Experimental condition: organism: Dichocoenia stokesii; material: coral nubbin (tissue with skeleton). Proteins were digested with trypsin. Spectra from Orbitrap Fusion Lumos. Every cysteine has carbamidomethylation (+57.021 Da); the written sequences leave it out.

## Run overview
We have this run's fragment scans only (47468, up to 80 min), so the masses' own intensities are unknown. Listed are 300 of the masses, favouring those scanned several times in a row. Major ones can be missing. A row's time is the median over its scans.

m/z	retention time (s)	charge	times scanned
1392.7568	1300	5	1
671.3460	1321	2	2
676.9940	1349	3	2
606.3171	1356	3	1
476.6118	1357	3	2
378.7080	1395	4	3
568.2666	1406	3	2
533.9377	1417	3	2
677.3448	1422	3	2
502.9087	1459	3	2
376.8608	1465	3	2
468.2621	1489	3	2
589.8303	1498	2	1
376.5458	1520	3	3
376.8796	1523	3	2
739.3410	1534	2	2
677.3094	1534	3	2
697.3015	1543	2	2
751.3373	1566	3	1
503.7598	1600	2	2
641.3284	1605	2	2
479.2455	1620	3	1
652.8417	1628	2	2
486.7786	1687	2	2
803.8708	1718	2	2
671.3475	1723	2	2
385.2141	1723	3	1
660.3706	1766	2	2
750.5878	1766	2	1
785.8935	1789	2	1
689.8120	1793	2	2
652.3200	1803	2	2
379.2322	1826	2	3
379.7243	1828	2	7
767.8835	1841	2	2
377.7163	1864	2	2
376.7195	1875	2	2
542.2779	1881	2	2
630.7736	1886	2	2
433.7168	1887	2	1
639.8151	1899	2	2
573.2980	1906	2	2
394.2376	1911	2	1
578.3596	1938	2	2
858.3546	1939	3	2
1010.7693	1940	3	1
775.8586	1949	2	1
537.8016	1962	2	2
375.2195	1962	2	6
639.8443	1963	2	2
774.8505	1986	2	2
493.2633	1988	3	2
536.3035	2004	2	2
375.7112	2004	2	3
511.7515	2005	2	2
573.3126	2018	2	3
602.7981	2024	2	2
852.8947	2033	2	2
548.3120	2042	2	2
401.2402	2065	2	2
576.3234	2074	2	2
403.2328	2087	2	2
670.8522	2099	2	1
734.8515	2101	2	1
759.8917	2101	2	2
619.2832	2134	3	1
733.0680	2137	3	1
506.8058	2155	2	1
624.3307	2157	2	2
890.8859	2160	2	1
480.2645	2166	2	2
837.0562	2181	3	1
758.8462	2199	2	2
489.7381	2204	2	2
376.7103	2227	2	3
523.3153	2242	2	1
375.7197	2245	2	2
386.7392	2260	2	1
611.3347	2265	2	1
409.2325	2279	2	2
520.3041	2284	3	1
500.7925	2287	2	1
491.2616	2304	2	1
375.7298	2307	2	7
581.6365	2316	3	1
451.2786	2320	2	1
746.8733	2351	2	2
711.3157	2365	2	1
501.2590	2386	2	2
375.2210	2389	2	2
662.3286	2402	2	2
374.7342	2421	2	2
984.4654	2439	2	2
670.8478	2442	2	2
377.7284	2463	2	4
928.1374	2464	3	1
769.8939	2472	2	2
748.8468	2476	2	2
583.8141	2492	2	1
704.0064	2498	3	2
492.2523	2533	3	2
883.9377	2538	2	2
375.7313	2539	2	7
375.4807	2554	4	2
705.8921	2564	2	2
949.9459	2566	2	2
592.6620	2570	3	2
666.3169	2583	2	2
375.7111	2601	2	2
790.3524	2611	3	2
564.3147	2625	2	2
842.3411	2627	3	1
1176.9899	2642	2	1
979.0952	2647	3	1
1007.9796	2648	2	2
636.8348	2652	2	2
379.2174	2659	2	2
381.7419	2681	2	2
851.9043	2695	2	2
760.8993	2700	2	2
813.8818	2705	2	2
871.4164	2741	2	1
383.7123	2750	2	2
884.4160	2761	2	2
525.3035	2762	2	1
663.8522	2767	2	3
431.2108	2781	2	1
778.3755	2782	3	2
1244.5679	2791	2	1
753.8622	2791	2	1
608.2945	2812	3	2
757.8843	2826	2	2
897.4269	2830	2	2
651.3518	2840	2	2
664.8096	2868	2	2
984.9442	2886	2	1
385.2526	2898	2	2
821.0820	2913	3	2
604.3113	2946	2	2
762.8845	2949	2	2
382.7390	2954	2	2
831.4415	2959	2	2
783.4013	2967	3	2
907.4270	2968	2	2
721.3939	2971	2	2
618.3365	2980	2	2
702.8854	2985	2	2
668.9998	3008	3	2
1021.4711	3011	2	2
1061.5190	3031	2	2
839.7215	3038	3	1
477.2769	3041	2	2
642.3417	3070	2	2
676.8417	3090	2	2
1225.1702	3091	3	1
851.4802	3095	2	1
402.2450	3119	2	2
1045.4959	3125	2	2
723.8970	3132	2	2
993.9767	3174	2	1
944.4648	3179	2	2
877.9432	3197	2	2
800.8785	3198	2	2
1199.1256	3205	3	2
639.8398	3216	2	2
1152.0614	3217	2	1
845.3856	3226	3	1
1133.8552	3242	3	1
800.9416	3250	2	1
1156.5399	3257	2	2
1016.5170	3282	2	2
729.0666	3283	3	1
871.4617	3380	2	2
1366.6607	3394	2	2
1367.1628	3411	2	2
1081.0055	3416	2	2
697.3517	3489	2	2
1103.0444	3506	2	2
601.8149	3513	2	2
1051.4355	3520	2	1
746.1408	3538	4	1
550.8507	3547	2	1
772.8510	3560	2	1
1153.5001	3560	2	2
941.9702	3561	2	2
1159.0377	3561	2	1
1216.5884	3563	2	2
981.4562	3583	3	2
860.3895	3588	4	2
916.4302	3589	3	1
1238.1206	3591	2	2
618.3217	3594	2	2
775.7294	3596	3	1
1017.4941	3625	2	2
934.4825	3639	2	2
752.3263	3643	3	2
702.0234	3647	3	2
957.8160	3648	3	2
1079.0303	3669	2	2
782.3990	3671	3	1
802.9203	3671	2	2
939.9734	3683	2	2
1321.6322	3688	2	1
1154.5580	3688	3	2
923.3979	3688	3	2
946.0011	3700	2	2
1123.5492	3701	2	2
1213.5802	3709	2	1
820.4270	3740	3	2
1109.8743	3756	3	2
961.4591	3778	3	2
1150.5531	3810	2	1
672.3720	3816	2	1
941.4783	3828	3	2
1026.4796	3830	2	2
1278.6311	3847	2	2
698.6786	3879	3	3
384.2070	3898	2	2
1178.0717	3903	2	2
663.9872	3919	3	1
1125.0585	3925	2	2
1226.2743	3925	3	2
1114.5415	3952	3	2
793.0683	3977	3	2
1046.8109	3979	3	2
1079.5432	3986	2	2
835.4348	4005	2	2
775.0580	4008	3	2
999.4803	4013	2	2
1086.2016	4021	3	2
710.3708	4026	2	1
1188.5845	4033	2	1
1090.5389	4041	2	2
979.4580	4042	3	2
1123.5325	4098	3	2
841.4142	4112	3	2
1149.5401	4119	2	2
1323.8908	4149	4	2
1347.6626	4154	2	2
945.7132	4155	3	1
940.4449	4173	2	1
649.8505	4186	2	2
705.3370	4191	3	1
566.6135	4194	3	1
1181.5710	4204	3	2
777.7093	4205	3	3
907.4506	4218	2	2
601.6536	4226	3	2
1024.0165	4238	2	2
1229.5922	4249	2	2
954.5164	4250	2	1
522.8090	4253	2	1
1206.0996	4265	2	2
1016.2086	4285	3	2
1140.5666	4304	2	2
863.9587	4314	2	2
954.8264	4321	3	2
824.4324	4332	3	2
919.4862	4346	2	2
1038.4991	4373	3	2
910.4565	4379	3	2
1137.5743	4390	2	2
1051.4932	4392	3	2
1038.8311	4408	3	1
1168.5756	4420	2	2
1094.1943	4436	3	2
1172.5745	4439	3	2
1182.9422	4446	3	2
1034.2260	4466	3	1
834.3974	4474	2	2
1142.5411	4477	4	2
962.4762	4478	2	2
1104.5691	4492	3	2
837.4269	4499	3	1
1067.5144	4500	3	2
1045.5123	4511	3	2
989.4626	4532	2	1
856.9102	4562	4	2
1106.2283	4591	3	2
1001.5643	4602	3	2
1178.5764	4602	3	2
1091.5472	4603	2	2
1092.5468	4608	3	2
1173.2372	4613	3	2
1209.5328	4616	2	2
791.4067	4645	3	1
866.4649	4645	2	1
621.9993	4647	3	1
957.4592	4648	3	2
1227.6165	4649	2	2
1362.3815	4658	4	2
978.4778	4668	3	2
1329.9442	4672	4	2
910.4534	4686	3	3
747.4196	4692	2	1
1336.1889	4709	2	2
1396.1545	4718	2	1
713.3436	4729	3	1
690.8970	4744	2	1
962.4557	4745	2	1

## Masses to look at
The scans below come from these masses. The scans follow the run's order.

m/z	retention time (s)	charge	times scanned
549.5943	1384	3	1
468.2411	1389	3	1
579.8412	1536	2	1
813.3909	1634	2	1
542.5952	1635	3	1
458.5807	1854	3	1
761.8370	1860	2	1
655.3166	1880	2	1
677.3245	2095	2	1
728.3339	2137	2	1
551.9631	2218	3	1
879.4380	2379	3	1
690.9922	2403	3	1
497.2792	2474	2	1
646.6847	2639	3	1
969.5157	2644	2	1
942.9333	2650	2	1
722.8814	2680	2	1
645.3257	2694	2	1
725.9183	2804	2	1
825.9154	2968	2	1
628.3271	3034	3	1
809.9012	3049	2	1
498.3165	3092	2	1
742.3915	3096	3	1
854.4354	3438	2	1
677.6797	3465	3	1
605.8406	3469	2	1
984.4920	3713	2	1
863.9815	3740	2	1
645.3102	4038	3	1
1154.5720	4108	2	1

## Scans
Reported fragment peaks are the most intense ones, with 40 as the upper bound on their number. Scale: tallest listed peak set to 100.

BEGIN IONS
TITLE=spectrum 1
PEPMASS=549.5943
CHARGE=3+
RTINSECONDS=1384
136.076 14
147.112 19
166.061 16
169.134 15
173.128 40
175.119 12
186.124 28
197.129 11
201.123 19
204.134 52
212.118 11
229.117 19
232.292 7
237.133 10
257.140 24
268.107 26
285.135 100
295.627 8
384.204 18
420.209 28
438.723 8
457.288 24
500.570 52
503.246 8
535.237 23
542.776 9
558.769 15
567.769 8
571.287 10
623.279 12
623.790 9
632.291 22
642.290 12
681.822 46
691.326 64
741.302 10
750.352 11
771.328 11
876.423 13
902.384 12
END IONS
Identified fragments:
ion	m/z
b(2)+	285.135
y(7)+	691.326
y(2)+	204.134
y(14)+++	500.570
y(13)++	681.822
y(4)+	420.209
y(2)-H2O+	186.124
a(2)+	257.140
y(5)+	535.237
y(12)++	632.291
int VE-CO	201.123
y(1)+	147.112
int VE	229.117
b(3)+	384.204
y(11)-H2O++	558.769
y(12)-H2O++	623.279
b(5)+	642.290
b(6)+	771.328
y(14)++	750.352
int HV	237.133
y(11)++	567.769
y(10)++	503.246
y(9)++	438.723
Peptide call: FHVEEEGKGVDSEGK
Confidence: 99%

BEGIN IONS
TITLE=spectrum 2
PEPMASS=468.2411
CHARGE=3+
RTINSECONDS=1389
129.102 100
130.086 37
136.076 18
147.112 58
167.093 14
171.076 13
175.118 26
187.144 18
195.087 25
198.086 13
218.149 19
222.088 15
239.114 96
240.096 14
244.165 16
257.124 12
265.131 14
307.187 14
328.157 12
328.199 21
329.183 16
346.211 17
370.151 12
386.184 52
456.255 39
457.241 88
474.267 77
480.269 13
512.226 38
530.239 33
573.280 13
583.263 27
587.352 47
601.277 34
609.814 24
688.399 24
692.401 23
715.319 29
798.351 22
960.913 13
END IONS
Identified fragments:
ion	m/z
y(1)-H2O+	129.102
b(2)+	239.114
y(4)-NH3+	457.241
y(4)+	474.267
y(1)+	147.112
b(3)+	386.184
y(5)+	587.352
y(4)-H2O+	456.255
b(5)-H2O+	512.226
y(1)-NH3+	130.086
b(6)+	601.277
b(5)+	530.239
b(7)+	715.319
b(6)-H2O+	583.263
y(6)+	688.399
b(8)-H2O+	798.351
y(3)-H2O+	328.199
y(2)+	218.149
y(3)+	346.211
y(3)-NH3+	329.183
a(6)+	573.280
int QQ	257.124
Peptide call: THFGSANTLQQAK
Confidence: 99%

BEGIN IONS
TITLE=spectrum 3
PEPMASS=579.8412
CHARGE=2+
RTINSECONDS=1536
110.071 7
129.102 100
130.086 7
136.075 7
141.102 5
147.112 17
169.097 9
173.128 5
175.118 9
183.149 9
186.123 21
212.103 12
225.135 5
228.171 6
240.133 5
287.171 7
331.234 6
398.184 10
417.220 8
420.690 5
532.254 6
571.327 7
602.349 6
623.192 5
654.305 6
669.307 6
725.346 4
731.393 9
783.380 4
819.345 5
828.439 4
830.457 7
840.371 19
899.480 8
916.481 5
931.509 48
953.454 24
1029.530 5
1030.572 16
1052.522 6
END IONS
Identified fragments:
ion	m/z
y(1)-H2O+	129.102
y(9)+	931.509
y(1)+	147.112
y(10)+	1030.572
y(7)+	731.393
b(9)+	899.480
y(1)-NH3+	130.086
y(8)+	830.457
prec-NH3++	571.327
y(3)+	331.234
y(6)+	602.349
b(2)+	228.171
b(8)+	828.439
Peptide call: KVTVEAAEAIK
Confidence: 99%

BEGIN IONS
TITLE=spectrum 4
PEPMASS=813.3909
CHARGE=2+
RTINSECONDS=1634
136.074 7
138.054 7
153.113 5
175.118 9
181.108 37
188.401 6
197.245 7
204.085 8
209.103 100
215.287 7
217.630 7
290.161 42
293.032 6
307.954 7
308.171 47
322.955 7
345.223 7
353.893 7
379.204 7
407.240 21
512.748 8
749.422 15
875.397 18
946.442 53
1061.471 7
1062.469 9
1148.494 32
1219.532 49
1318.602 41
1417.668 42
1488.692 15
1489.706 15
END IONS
Identified fragments:
ion	m/z
b(2)+	209.103
y(9)+	946.442
y(12)+	1219.532
b(3)+	308.171
b(3)-H2O+	290.161
y(14)+	1417.668
y(13)+	1318.602
a(2)+	181.108
y(11)+	1148.494
b(4)+	407.240
y(8)+	875.397
y(15)+ M+1	1489.706
y(15)+	1488.692
y(1)+	175.118
y(3)+	345.223
y(10)+	1061.471
Peptide call: HAVVASDAGPCSEIGR
Confidence: 99%

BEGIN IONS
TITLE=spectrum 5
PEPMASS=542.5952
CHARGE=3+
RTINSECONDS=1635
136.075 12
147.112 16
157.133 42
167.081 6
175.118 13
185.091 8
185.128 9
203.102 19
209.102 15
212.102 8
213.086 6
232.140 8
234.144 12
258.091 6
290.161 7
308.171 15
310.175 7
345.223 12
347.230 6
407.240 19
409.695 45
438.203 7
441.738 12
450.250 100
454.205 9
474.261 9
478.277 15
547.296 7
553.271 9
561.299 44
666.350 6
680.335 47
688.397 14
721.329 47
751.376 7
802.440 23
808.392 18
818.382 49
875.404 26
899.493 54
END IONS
The same neutral mass as scan 4, at another charge and at about the same time. Recurring here: scan 4's b(2)+, b(3)+, b(4)+, y(1)+, y(3)+ and y(8)+.
Identified fragments:
ion	m/z
y(7)+	818.382
y(6)+	721.329
b(7)+	680.335
y(7)++	409.695
y(5)+	561.299
y(8)+	875.404
b(4)+	407.240
b(9)+	808.392
b(5)+	478.277
b(3)+	308.171
b(2)+	209.102
y(1)+	175.118
y(3)+	345.223
y(2)+	232.140
b(6)-H2O+	547.296
b(8)+	751.376
b(3)-H2O+	290.161
y(8)++	438.203
int PC	258.091
Peptide call: HAVVASDAGPCSEIGR
Confidence: 99%

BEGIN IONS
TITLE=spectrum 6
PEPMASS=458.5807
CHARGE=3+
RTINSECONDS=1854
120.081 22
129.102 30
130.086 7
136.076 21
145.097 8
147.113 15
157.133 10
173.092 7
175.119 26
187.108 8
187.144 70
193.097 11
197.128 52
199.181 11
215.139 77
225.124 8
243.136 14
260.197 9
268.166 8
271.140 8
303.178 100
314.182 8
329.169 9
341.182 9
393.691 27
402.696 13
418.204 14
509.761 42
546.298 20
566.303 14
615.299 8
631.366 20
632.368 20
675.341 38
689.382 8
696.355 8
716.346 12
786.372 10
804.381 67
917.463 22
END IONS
Identified fragments:
ion	m/z
y(2)+	303.178
a(2)+	215.139
y(6)+	804.381
y(8)++	509.761
y(5)+	675.341
y(6)-H2O++	393.691
y(1)+	175.119
y(7)+	917.463
y(4)+	546.298
y(3)+	418.204
y(9)++	566.303
b(2)+	243.136
y(6)++	402.696
y(6)-H2O+	786.372
y(5)-H2O++	329.169
b(2)-H2O+	225.124
Peptide call: ELLTLEEKDQR
Confidence: 99%

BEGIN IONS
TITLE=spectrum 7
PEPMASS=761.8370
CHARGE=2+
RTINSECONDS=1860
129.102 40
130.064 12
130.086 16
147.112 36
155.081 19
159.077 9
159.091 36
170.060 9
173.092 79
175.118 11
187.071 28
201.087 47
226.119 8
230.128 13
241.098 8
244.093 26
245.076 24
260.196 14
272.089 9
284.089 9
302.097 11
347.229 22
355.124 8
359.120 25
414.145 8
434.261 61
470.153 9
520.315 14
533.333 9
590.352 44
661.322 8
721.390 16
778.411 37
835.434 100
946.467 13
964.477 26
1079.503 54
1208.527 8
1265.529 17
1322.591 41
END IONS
Identified fragments:
ion	m/z
y(9)+	835.434
a(2)+	173.092
y(4)+	434.261
y(11)+	1079.503
b(2)+	201.087
y(6)+	590.352
y(14)+	1322.591
y(1)-H2O+	129.102
y(8)+	778.411
y(1)+	147.112
int EG	187.071
y(10)+	964.477
int EGG	244.093
int GGED	359.120
int ED	245.076
y(3)+	347.229
y(1)-NH3+	130.086
y(7)+	721.390
y(2)+	260.196
y(10)-H2O+	946.467
int GED	302.097
int EG-CO	159.077
y(5)+	533.333
int GED-H2O	284.089
Peptide call: AEGGEDEGGMGVSSIK
Confidence: 99%

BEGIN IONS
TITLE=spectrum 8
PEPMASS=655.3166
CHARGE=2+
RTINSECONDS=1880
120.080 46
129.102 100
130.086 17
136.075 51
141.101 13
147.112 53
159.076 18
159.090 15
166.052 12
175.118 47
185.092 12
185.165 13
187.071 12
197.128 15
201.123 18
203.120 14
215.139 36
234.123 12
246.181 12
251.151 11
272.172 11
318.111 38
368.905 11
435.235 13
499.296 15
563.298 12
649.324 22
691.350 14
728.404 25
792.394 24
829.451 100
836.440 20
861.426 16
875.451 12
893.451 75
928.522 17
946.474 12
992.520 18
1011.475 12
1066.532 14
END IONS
Identified fragments:
ion	m/z
y(7)-CH4SO+	829.451
y(7)+	893.451
y(1)+	175.118
b(3)+	318.111
y(6)-CH4SO+	728.404
y(6)+	792.394
y(8)+	992.520
a(2)+	159.076
y(8)-CH4SO+	928.522
y(4)-CH4SO+	499.296
y(5)+	691.350
y(3)+	435.235
y(7)-H2O+	875.451
b(2)+	187.071
y(4)+	563.298
Peptide call: ADMVTTQQLM(ox)R
Confidence: 99%

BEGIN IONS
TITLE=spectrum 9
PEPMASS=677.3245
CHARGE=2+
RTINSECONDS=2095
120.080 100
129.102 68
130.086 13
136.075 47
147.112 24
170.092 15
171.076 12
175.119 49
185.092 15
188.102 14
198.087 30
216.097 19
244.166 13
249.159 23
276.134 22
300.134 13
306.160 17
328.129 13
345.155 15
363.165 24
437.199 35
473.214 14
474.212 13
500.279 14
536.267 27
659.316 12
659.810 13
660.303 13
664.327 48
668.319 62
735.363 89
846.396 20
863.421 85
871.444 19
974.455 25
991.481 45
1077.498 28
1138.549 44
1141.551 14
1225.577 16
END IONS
Identified fragments:
ion	m/z
F immonium	120.080
y(6)+	735.363
y(7)+	863.421
prec-H2O++	668.319
y(1)+	175.119
y(5)+	664.327
y(8)+	991.481
y(9)+	1138.549
y(3)+	437.199
b(2)-H2O+	198.087
y(4)+	536.267
y(8)-NH3+	974.455
b(3)+	363.165
int FQ	276.134
y(7)-NH3+	846.396
b(2)+	216.097
y(2)+	306.160
y(10)+	1225.577
b(3)-H2O+	345.155
a(2)+	188.102
b(4)-H2O+	473.214
Peptide call: QSFQQAQVMMR
Confidence: 99%

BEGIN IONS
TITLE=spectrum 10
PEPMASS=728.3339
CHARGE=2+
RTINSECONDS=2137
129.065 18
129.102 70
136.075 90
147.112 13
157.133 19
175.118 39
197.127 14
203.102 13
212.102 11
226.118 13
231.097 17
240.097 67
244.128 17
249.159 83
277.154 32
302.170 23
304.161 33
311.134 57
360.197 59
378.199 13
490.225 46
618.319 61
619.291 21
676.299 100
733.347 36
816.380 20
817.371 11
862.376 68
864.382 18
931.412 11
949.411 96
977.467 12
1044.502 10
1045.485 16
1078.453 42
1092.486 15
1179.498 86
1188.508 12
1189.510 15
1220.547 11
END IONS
Identified fragments:
ion	m/z
y(7)+	676.299
y(9)+	949.411
Y immonium	136.075
y(11)+	1179.498
a(2)+	249.159
y(8)+	862.376
y(3)+	360.197
y(10)+	1078.453
y(1)+	175.118
b(2)+	277.154
int TE	231.097
int TE-CO	203.102
b(3)+	378.199
Peptide call: YLTESWGSGDQGR
Confidence: 90%
Probably co-isolated: QQALDDKYQDLMDKGEER (3+, m/z 728.01): y(2)+ 304.161, y(4)+ 490.225, y(5)+ 618.319, y(6)+ 733.347, y(7)+ 864.382, y(8)+ 977.467, y(10)+ 1220.547

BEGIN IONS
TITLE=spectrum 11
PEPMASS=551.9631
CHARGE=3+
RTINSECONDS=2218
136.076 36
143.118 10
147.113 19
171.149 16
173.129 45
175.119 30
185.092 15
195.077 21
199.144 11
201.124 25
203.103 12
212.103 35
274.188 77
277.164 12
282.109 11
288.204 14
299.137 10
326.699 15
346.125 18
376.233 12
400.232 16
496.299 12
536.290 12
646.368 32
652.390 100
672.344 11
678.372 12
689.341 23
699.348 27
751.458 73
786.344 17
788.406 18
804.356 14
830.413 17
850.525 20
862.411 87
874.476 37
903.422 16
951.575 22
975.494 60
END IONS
Identified fragments:
ion	m/z
y(6)+	652.390
y(7)+	751.458
int TV-CO	173.129
Y immonium	136.076
b(2)+	212.103
y(1)+	175.119
int TV	201.124
y(9)+	951.575
b(2)-NH3+	195.077
y(8)+	850.525
b(8)-H2O+	786.344
int VV-CO	171.149
b(9)+	903.422
int PS	185.092
y(6)++	326.699
y(2)+	288.204
b(8)+	804.356
y(5)-NH3+	536.290
y(4)+	496.299
y(7)++	376.233
y(13)++	678.372
y(5)++	277.164
b(3)-NH3+	282.109
int VV	199.144
b(3)+	299.137
Peptide call: NPSPSGYTVVVGAHIR
Confidence: 98%

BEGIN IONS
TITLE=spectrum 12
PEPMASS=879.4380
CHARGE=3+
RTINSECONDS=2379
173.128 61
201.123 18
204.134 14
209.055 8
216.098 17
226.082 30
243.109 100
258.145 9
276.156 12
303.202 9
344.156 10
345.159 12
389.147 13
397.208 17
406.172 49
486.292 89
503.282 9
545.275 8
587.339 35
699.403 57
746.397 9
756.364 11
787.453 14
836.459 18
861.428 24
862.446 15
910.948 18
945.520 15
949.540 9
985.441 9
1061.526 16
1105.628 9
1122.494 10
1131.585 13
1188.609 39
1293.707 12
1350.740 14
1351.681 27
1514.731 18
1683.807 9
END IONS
Identified fragments:
ion	m/z
a(2)+	173.128
y(7)+	699.403
y(17)++	910.948
b(2)+	201.123
y(8)+	836.459
int PVAE	397.208
y(20)++	1061.526
y(2)+	204.134
y(13)+	1293.707
int TGV	258.145
y(3)+	303.202
y(9)+	949.540
y(5)+	503.282
y(11)+	1105.628
Peptide call: SITNVAMVHCETSTGVIHPVAEVGK
Confidence: 90%
Probably co-isolated: NQYYGGESASITPLEK (2+, m/z 878.92): b(2)+ 243.109, y(2)+ 276.156, b(3)+ 406.172, y(4)+ 486.292, y(5)+ 587.339, y(7)+ 787.453, y(9)+ 945.520, y(11)+ 1131.585, y(12)+ 1188.609, y(14)+ 1514.731

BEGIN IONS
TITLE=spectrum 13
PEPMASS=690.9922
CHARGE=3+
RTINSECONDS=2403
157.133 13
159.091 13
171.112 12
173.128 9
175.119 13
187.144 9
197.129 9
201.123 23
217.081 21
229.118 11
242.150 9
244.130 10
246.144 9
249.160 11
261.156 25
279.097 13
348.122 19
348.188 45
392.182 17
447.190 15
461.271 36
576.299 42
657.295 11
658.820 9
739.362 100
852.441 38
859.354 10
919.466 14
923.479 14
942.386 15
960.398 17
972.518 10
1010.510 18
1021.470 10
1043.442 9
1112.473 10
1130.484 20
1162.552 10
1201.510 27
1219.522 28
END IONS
Identified fragments:
ion	m/z
y(6)+	739.362
y(3)+	348.188
y(5)+	576.299
y(7)+	852.441
y(4)+	461.271
b(12)+	1219.522
b(12)-H2O+	1201.510
y(2)+	261.156
int IS	201.123
int DT	217.081
b(11)-H2O+	1130.484
y(9)+	1010.510
b(9)+	960.398
int IYD	392.182
b(9)-H2O+	942.386
y(8)+	923.479
int YD	279.097
b(2)+	171.112
b(6)+	657.295
int DI	229.118
b(8)+	859.354
y(2)-NH3+	244.130
b(10)-H2O+	1043.442
int IS-CO	173.128
Peptide call: GLYGEHSDTTSAIYDISNK
Confidence: 99%

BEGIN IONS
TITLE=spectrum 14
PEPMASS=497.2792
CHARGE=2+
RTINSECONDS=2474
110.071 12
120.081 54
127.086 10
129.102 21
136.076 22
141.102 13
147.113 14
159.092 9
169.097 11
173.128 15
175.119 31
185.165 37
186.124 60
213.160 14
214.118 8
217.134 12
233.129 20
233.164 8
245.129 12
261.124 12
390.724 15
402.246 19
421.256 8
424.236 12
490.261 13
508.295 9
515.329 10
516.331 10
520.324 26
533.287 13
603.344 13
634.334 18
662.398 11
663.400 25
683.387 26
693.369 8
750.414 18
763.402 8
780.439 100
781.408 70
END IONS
Identified fragments:
ion	m/z
y(7)+	781.408
F immonium	120.081
a(2)+	185.165
y(1)+	175.119
y(4)+	402.246
y(6)+	634.334
b(2)+	213.160
y(5)+	533.287
Peptide call: VIFTMGVAR
Confidence: 85%
Other contenders: NVPYVFVR (prob. 10%)
Different peptides fit this precursor.

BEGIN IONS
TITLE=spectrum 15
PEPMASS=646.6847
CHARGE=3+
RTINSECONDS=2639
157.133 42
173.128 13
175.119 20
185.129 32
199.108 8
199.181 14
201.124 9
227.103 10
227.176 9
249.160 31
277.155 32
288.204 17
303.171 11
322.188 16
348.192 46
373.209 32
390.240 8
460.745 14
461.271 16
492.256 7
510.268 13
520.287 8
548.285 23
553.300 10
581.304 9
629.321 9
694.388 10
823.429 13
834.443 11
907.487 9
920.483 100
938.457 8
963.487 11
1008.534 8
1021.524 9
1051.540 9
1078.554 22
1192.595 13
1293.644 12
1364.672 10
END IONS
Identified fragments: -
Peptide call: no reliable match

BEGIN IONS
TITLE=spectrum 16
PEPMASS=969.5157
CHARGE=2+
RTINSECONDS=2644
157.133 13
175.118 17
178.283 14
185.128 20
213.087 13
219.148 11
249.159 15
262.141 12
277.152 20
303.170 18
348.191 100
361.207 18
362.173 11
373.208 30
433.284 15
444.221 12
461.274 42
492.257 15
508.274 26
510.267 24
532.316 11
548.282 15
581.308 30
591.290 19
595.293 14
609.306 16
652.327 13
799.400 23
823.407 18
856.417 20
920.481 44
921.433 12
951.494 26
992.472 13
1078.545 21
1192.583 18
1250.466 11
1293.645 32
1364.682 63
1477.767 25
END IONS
Identified fragments: -
Peptide call: no confident match

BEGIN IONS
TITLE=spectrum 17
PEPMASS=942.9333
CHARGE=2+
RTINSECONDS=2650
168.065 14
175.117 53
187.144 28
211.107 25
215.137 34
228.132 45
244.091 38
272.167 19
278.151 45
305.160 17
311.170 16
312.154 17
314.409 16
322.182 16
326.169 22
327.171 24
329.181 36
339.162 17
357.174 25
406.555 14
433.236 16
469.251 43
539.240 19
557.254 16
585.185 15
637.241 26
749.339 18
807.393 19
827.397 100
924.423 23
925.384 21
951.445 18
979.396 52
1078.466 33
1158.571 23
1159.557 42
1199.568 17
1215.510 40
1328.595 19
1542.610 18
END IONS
Identified fragments:
ion	m/z
y(8)+	979.396
y(2)+	278.151
y(10)+	1215.510
b(2)+	244.091
a(3)+	329.181
y(9)+	1078.466
y(5)+	637.241
b(3)+	357.174
b(7)+	807.393
b(5)-H2O+	539.240
y(11)+	1328.595
b(3)-H2O+	339.162
int ALH	322.182
b(5)+	557.254
Peptide call: ENLEALHVNLDEDDMK
Confidence: 99%

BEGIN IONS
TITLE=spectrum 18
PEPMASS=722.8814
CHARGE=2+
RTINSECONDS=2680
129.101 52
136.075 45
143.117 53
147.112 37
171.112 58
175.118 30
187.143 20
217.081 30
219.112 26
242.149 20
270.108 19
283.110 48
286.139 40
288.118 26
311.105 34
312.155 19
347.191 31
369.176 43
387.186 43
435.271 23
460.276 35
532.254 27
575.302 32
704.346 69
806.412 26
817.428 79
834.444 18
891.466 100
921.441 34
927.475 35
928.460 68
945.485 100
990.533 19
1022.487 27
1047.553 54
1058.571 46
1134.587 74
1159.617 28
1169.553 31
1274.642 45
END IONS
Identified fragments:
ion	m/z
y(8)+	945.485
y(7)+	817.428
y(6)+	704.346
y(8)-NH3+	928.460
b(2)+	171.112
a(2)+	143.117
y(1)-H2O+	129.101
y(9)+	1058.571
y(11)+	1274.642
b(4)+	387.186
b(4)-H2O+	369.176
b(3)+	286.139
y(1)+	147.112
y(8)-H2O+	927.475
y(4)+	460.276
y(5)+	575.302
y(3)+	347.191
int DT	217.081
y(10)+	1159.617
int ADT	288.118
int IQ	242.149
int ADT-H2O	270.108
Peptide call: VADTIQIEDLAEK
Confidence: 99%

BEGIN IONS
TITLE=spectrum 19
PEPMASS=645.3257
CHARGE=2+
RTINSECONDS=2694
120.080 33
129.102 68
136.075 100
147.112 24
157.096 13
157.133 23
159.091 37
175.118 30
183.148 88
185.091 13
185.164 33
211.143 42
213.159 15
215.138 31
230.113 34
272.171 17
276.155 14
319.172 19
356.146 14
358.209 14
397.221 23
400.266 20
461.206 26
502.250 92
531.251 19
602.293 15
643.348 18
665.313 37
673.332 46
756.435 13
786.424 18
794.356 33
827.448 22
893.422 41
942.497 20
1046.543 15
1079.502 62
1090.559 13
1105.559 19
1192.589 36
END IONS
Identified fragments:
ion	m/z
Y immonium	136.075
y(4)+	502.250
a(2)+	183.148
y(1)-H2O+	129.102
y(8)+	1079.502
b(2)+	211.143
y(7)+	893.422
y(5)+	665.313
W immonium	159.091
y(9)+	1192.589
y(6)+	794.356
y(1)+	147.112
b(3)+	397.221
y(8)-H2O++	531.251
int PEE	356.146
y(2)+	276.155
Peptide call: PLWVEYPEEK
Confidence: 99%

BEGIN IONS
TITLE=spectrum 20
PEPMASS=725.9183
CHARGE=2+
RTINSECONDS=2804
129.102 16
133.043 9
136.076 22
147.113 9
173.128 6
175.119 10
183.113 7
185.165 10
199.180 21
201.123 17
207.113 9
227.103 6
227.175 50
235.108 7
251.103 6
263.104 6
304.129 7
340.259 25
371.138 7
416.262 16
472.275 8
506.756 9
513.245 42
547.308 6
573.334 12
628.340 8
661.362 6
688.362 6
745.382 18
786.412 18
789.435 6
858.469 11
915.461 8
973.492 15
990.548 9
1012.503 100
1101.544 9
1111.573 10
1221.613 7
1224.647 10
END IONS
Identified fragments:
ion	m/z
y(10)+	1012.503
b(2)+	227.175
b(3)+	340.259
a(2)+	199.180
y(8)+	786.412
y(4)+	416.262
y(12)+	1224.647
y(11)+	1111.573
y(1)+	175.119
y(10)++	506.756
y(6)+	628.340
y(9)+	915.461
int PE	227.103
Peptide call: LIIVPESAPDGIAR
Confidence: 99%

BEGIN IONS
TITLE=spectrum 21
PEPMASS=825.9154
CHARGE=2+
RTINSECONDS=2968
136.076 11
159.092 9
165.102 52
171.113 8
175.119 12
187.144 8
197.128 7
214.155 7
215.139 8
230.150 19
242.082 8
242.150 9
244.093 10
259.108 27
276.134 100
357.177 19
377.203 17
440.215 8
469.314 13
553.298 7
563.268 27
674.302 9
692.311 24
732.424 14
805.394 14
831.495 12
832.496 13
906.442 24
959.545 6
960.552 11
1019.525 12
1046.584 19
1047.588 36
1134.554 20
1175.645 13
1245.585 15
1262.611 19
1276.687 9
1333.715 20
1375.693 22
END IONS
Identified fragments:
ion	m/z
b(2)+	276.134
b(2)-NH3+	259.108
y(5)+	563.268
y(8)+	906.442
y(6)+	692.311
y(10)+	1134.554
int TK	230.150
y(11)+	1262.611
int IQD	357.177
y(3)+	377.203
y(11)-NH3+	1245.585
y(7)+	805.394
y(9)+	1019.525
int QD	244.093
y(6)-H2O+	674.302
int QI	242.150
int IT	215.139
int IT-CO	187.144
int IT-H2O	197.128
int QI-CO	214.155
Peptide call: FQIQDITIEGETKE
Confidence: 99%

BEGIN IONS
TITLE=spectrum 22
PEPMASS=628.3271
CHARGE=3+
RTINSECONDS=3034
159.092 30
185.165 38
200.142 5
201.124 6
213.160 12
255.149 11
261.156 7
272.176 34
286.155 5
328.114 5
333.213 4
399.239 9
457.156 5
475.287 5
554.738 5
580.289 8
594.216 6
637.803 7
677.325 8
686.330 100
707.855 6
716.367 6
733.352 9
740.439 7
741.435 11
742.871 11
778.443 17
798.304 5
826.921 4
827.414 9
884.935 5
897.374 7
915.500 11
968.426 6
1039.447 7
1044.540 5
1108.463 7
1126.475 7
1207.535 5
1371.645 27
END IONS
Identified fragments:
ion	m/z
y(13)++	686.330
a(2)+	185.165
W immonium	159.092
y(13)+	1371.645
y(8)+	778.443
b(2)+	213.160
y(9)+	915.500
y(14)++	742.871
b(3)+	399.239
y(13)-H2O++	677.325
y(11)++	580.289
y(12)++	637.803
int PDDEH	594.216
int PDD	328.114
int PDDE	457.156
y(5)+	475.287
y(10)+	1044.540
int VW	286.155
y(3)+	333.213
Peptide call: LVWIPDDEHGFVAASVK
Confidence: 99%

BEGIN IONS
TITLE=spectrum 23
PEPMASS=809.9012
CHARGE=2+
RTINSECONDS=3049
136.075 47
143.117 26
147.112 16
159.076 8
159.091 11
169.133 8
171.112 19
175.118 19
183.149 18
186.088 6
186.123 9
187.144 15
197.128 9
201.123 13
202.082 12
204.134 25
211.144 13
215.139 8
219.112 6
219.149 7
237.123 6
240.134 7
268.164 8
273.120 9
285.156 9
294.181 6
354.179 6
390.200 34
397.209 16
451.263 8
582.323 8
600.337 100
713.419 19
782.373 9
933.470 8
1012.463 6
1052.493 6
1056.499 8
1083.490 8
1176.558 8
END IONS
Identified fragments:
ion	m/z
Y immonium	136.075
y(1)+	147.112
y(7)+	933.470
b(2)+	159.076
y(2)+	294.181
Peptide call: ASEGGANVFEVTYFK
Confidence: 55%
Other contenders: LGPEVASLAMDSLCR (prob. 15%)
Different peptides fit this precursor.

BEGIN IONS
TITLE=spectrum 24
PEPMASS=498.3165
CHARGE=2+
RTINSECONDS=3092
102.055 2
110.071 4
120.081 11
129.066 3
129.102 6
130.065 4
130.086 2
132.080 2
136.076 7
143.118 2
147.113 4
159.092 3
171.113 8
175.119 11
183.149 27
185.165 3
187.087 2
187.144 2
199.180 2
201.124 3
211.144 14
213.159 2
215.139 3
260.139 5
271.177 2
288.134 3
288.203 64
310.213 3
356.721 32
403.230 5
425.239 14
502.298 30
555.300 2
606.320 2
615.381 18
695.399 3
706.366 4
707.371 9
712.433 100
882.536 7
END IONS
Identified fragments:
ion	m/z
y(6)+	712.433
y(2)+	288.203
y(6)++	356.721
y(4)+	502.298
int IP-CO	183.149
y(5)+	615.381
int PIVD	425.239
int IP	211.144
y(1)+	175.119
b(2)+	171.113
y(8)+	882.536
y(3)+	403.230
int IV-CO	185.165
int PIV	310.213
int IV	213.159
a(2)+	143.118
y(2)-NH3+	271.177
Peptide call: LGIPIVDIR
Confidence: 99%

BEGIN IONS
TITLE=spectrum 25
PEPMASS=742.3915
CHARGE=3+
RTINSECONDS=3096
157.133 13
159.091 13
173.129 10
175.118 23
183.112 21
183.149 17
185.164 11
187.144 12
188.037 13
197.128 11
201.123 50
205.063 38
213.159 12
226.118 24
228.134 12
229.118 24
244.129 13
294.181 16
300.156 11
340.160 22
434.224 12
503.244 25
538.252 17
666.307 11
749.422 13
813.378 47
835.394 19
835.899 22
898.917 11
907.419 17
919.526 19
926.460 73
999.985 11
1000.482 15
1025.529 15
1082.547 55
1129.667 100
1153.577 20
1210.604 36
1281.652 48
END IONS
Identified fragments:
ion	m/z
y(8)+	926.460
y(10)+	1082.547
y(13)+	1281.652
y(7)+	813.378
y(12)+	1210.604
y(11)+	1153.577
y(4)+	538.252
y(2)+	294.181
y(9)+	1025.529
int AGV	228.134
Peptide call: GAGANILRGMAGAGVLAGFDEFK with an M+3 precursor
Confidence: 90%

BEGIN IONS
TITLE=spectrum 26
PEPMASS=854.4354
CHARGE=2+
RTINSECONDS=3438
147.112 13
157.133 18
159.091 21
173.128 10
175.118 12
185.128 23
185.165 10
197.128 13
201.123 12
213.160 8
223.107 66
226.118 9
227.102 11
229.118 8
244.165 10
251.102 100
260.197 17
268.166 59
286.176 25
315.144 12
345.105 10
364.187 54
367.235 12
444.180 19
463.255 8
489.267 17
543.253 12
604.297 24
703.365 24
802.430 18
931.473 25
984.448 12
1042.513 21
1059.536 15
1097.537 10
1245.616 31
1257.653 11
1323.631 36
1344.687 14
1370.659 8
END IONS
Identified fragments:
ion	m/z
b(2)+	251.102
a(2)+	223.107
b(3)+	364.187
y(10)+	1245.616
y(8)+	931.473
y(6)+	703.365
y(5)+	604.297
y(9)-NH3+	1042.513
W immonium	159.091
y(7)+	802.430
y(2)+	260.197
y(4)+	489.267
y(9)+	1059.536
y(11)+	1344.687
y(1)+	147.112
int EV-CO	201.123
int WQ	315.144
int VWQE	543.253
int IV-CO	185.165
int DND	345.105
int IV	213.160
b(4)+	463.255
int EV	229.118
Peptide call: SYIVWQEVVDNDIK
Confidence: 99%

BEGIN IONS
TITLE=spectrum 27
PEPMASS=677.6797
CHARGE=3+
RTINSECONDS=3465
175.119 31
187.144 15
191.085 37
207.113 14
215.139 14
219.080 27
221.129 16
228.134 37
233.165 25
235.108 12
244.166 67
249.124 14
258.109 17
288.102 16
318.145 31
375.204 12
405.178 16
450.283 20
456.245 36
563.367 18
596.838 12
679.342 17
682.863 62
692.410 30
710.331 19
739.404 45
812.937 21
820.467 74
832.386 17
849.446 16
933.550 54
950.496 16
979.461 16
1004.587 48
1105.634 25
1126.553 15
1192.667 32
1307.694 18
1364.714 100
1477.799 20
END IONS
Identified fragments:
ion	m/z
y(12)+	1364.714
y(6)+	820.467
y(12)++	682.863
y(7)+	933.550
y(8)+	1004.587
y(13)++	739.404
a(2)+	191.085
y(10)+	1192.667
y(1)+	175.119
y(5)+	692.410
b(2)+	219.080
y(9)+	1105.634
y(14)++	812.937
y(13)+	1477.799
y(3)+	450.283
y(11)+	1307.694
y(4)+	563.367
int QE	258.109
y(17)++	950.496
b(3)-H2O+	288.102
int TF-CO	221.129
int TF	249.124
y(10)++	596.838
Peptide call: MSSTFIGN(deam)STAIQELFKR
Confidence: 99%

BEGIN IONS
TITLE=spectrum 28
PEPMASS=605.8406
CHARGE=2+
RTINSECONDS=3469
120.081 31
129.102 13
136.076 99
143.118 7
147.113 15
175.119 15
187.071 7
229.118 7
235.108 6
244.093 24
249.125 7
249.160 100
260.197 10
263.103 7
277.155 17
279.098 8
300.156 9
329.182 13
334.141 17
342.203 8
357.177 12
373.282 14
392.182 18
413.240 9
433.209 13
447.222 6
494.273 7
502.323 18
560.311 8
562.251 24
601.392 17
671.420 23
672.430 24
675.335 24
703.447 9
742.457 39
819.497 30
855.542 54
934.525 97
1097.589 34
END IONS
Identified fragments:
ion	m/z
a(2)+	249.160
Y immonium	136.076
y(8)+	934.525
y(9)+	1097.589
F immonium	120.081
y(7)+	819.497
y(6)+	672.430
y(4)+	502.323
b(3)+	392.182
b(2)+	277.155
y(5)+	601.392
int DFA	334.141
y(1)+	147.113
y(3)+	373.282
y(1)-H2O+	129.102
int DFAV	433.209
y(2)+	260.197
int AVE	300.156
int AVEL	413.240
int VEL	342.203
int YD	279.098
int VE	229.118
int DF	263.103
int FAVE	447.222
int DF-CO	235.108
Peptide call: LYDFAVELIK
Confidence: 99%

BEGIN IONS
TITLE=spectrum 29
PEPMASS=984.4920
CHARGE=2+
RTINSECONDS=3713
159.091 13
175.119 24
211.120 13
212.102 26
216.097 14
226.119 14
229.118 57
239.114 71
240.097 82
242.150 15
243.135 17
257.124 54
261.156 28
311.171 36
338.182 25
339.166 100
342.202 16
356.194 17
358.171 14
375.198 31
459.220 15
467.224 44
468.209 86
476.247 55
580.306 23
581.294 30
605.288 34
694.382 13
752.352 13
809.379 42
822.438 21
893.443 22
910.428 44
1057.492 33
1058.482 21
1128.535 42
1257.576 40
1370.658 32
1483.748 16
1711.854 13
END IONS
Identified fragments:
ion	m/z
b(3)-NH3+	339.166
b(4)-NH3+	468.209
b(2)-NH3+	240.097
b(2)-H2O+	239.114
int VE	229.118
y(4)+	476.247
b(2)+	257.124
b(4)-H2O+	467.224
y(8)+	910.428
y(10)+	1128.535
y(7)+	809.379
y(11)+	1257.576
y(5)+	605.288
y(9)+	1057.492
y(12)+	1370.658
y(3)+	375.198
b(5)-NH3+	581.294
y(2)+	261.156
b(3)-H2O+	338.182
b(5)-H2O+	580.306
b(7)-H2O+	822.438
int EL	243.135
b(3)+	356.194
y(13)+	1483.748
int VEL	342.202
y(4)-NH3+	459.220
y(3)-NH3+	358.171
int TN	216.097
y(15)+	1711.854
b(6)-NH3+	694.382
y(6)+	752.352
Peptide call: QQVELLEAFTGFETNNK
Confidence: 99%

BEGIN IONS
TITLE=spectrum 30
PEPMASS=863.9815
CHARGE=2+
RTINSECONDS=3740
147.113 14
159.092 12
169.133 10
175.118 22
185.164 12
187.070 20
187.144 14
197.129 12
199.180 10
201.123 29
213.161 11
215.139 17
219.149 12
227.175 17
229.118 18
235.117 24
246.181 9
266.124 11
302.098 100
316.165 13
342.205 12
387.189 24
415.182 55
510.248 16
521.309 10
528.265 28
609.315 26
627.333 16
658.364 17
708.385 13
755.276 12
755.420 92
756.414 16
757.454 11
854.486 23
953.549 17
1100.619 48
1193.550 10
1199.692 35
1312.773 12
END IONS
Identified fragments:
ion	m/z
b(3)+	302.098
y(6)+	755.420
b(4)+	415.182
y(9)+	1100.619
y(10)+	1199.692
int DI-CO	201.123
b(5)+	528.265
b(6)-H2O+	609.315
int PH	235.117
a(4)+	387.189
y(7)+	854.486
b(2)+	187.070
int DI	229.118
int IL	227.175
y(8)+	953.549
y(5)+	658.364
b(6)+	627.333
b(5)-H2O+	510.248
y(1)+	147.113
int VP	197.129
y(11)+	1312.773
int LV-CO	185.164
int HQ	266.124
int LV	213.161
int VP-CO	169.133
int IL-CO	199.180
y(4)+	521.309
y(2)+	246.181
Peptide call: DADILVFVVPHQFVK
Confidence: 99%

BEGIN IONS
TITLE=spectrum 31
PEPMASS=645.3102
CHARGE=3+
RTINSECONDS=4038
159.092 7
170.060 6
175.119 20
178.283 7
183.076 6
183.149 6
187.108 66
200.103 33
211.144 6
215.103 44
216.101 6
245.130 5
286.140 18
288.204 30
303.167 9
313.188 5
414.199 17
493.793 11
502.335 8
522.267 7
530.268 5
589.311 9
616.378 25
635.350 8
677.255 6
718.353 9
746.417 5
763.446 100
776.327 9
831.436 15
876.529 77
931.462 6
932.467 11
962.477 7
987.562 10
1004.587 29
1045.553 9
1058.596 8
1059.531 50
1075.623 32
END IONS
Identified fragments:
ion	m/z
y(8)+	1059.531
y(2)+	288.204
y(1)+	175.119
y(6)+	831.436
b(8)+	776.327
y(4)+	589.311
y(5)+	718.353
W immonium	159.092
y(7)+	962.477
b(3)+	216.101
b(7)+	677.255
y(8)++	530.268
Peptide call: SGADMSQVVPMLEWDLR
Confidence: 99%

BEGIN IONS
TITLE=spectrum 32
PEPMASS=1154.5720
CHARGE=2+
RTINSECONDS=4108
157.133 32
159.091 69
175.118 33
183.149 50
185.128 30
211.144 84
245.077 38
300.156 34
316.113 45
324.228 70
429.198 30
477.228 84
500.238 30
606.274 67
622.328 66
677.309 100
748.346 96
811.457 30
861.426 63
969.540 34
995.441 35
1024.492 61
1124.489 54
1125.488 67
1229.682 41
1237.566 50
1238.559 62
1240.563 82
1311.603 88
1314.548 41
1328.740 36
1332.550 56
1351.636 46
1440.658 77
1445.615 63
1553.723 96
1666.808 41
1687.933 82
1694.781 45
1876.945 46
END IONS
Identified fragments:
ion	m/z
y(6)+	677.309
y(7)+	748.346
y(14)+	1553.723
y(12)+	1311.603
y(4)+	477.228
int PL	211.144
y(11)+	1240.563
y(13)+	1440.658
int PLL	324.228
W immonium	159.091
y(5)+	606.274
y(8)+	861.426
y(9)+	1024.492
int PL-CO	183.149
y(17)+	1876.945
y(15)+	1666.808
int LA-CO	157.133
int LA	185.128
Peptide call: WGSTPLLLEASEYLAAESNEK
Confidence: 99%

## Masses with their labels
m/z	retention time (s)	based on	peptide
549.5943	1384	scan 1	FHVEEEGKGVDSEGK
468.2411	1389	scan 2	THFGSANTLQQAK
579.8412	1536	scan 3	KVTVEAAEAIK
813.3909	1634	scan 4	HAVVASDAGPCSEIGR
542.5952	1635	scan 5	HAVVASDAGPCSEIGR
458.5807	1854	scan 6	ELLTLEEKDQR
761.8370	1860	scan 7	AEGGEDEGGMGVSSIK
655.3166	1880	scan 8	ADMVTTQQLM(ox)R
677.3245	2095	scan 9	QSFQQAQVMMR
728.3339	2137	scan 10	YLTESWGSGDQGR
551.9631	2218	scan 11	NPSPSGYTVVVGAHIR
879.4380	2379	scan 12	SITNVAMVHCETSTGVIHPVAEVGK
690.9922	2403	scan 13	GLYGEHSDTTSAIYDISNK
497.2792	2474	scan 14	VIFTMGVAR
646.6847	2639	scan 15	no label
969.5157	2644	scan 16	no label
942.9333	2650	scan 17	ENLEALHVNLDEDDMK
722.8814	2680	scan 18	VADTIQIEDLAEK
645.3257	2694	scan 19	PLWVEYPEEK
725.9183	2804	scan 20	LIIVPESAPDGIAR
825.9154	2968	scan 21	FQIQDITIEGETKE
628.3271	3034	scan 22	LVWIPDDEHGFVAASVK
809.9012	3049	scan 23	ASEGGANVFEVTYFK (uncertain)
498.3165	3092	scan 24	LGIPIVDIR
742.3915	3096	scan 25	GAGANILRGMAGAGVLAGFDEFK with an M+3 precursor
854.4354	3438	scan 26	SYIVWQEVVDNDIK
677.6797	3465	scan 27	MSSTFIGN(deam)STAIQELFKR
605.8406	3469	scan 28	LYDFAVELIK
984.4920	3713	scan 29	QQVELLEAFTGFETNNK
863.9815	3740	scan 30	DADILVFVVPHQFVK
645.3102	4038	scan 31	SGADMSQVVPMLEWDLR
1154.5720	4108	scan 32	WGSTPLLLEASEYLAAESNEK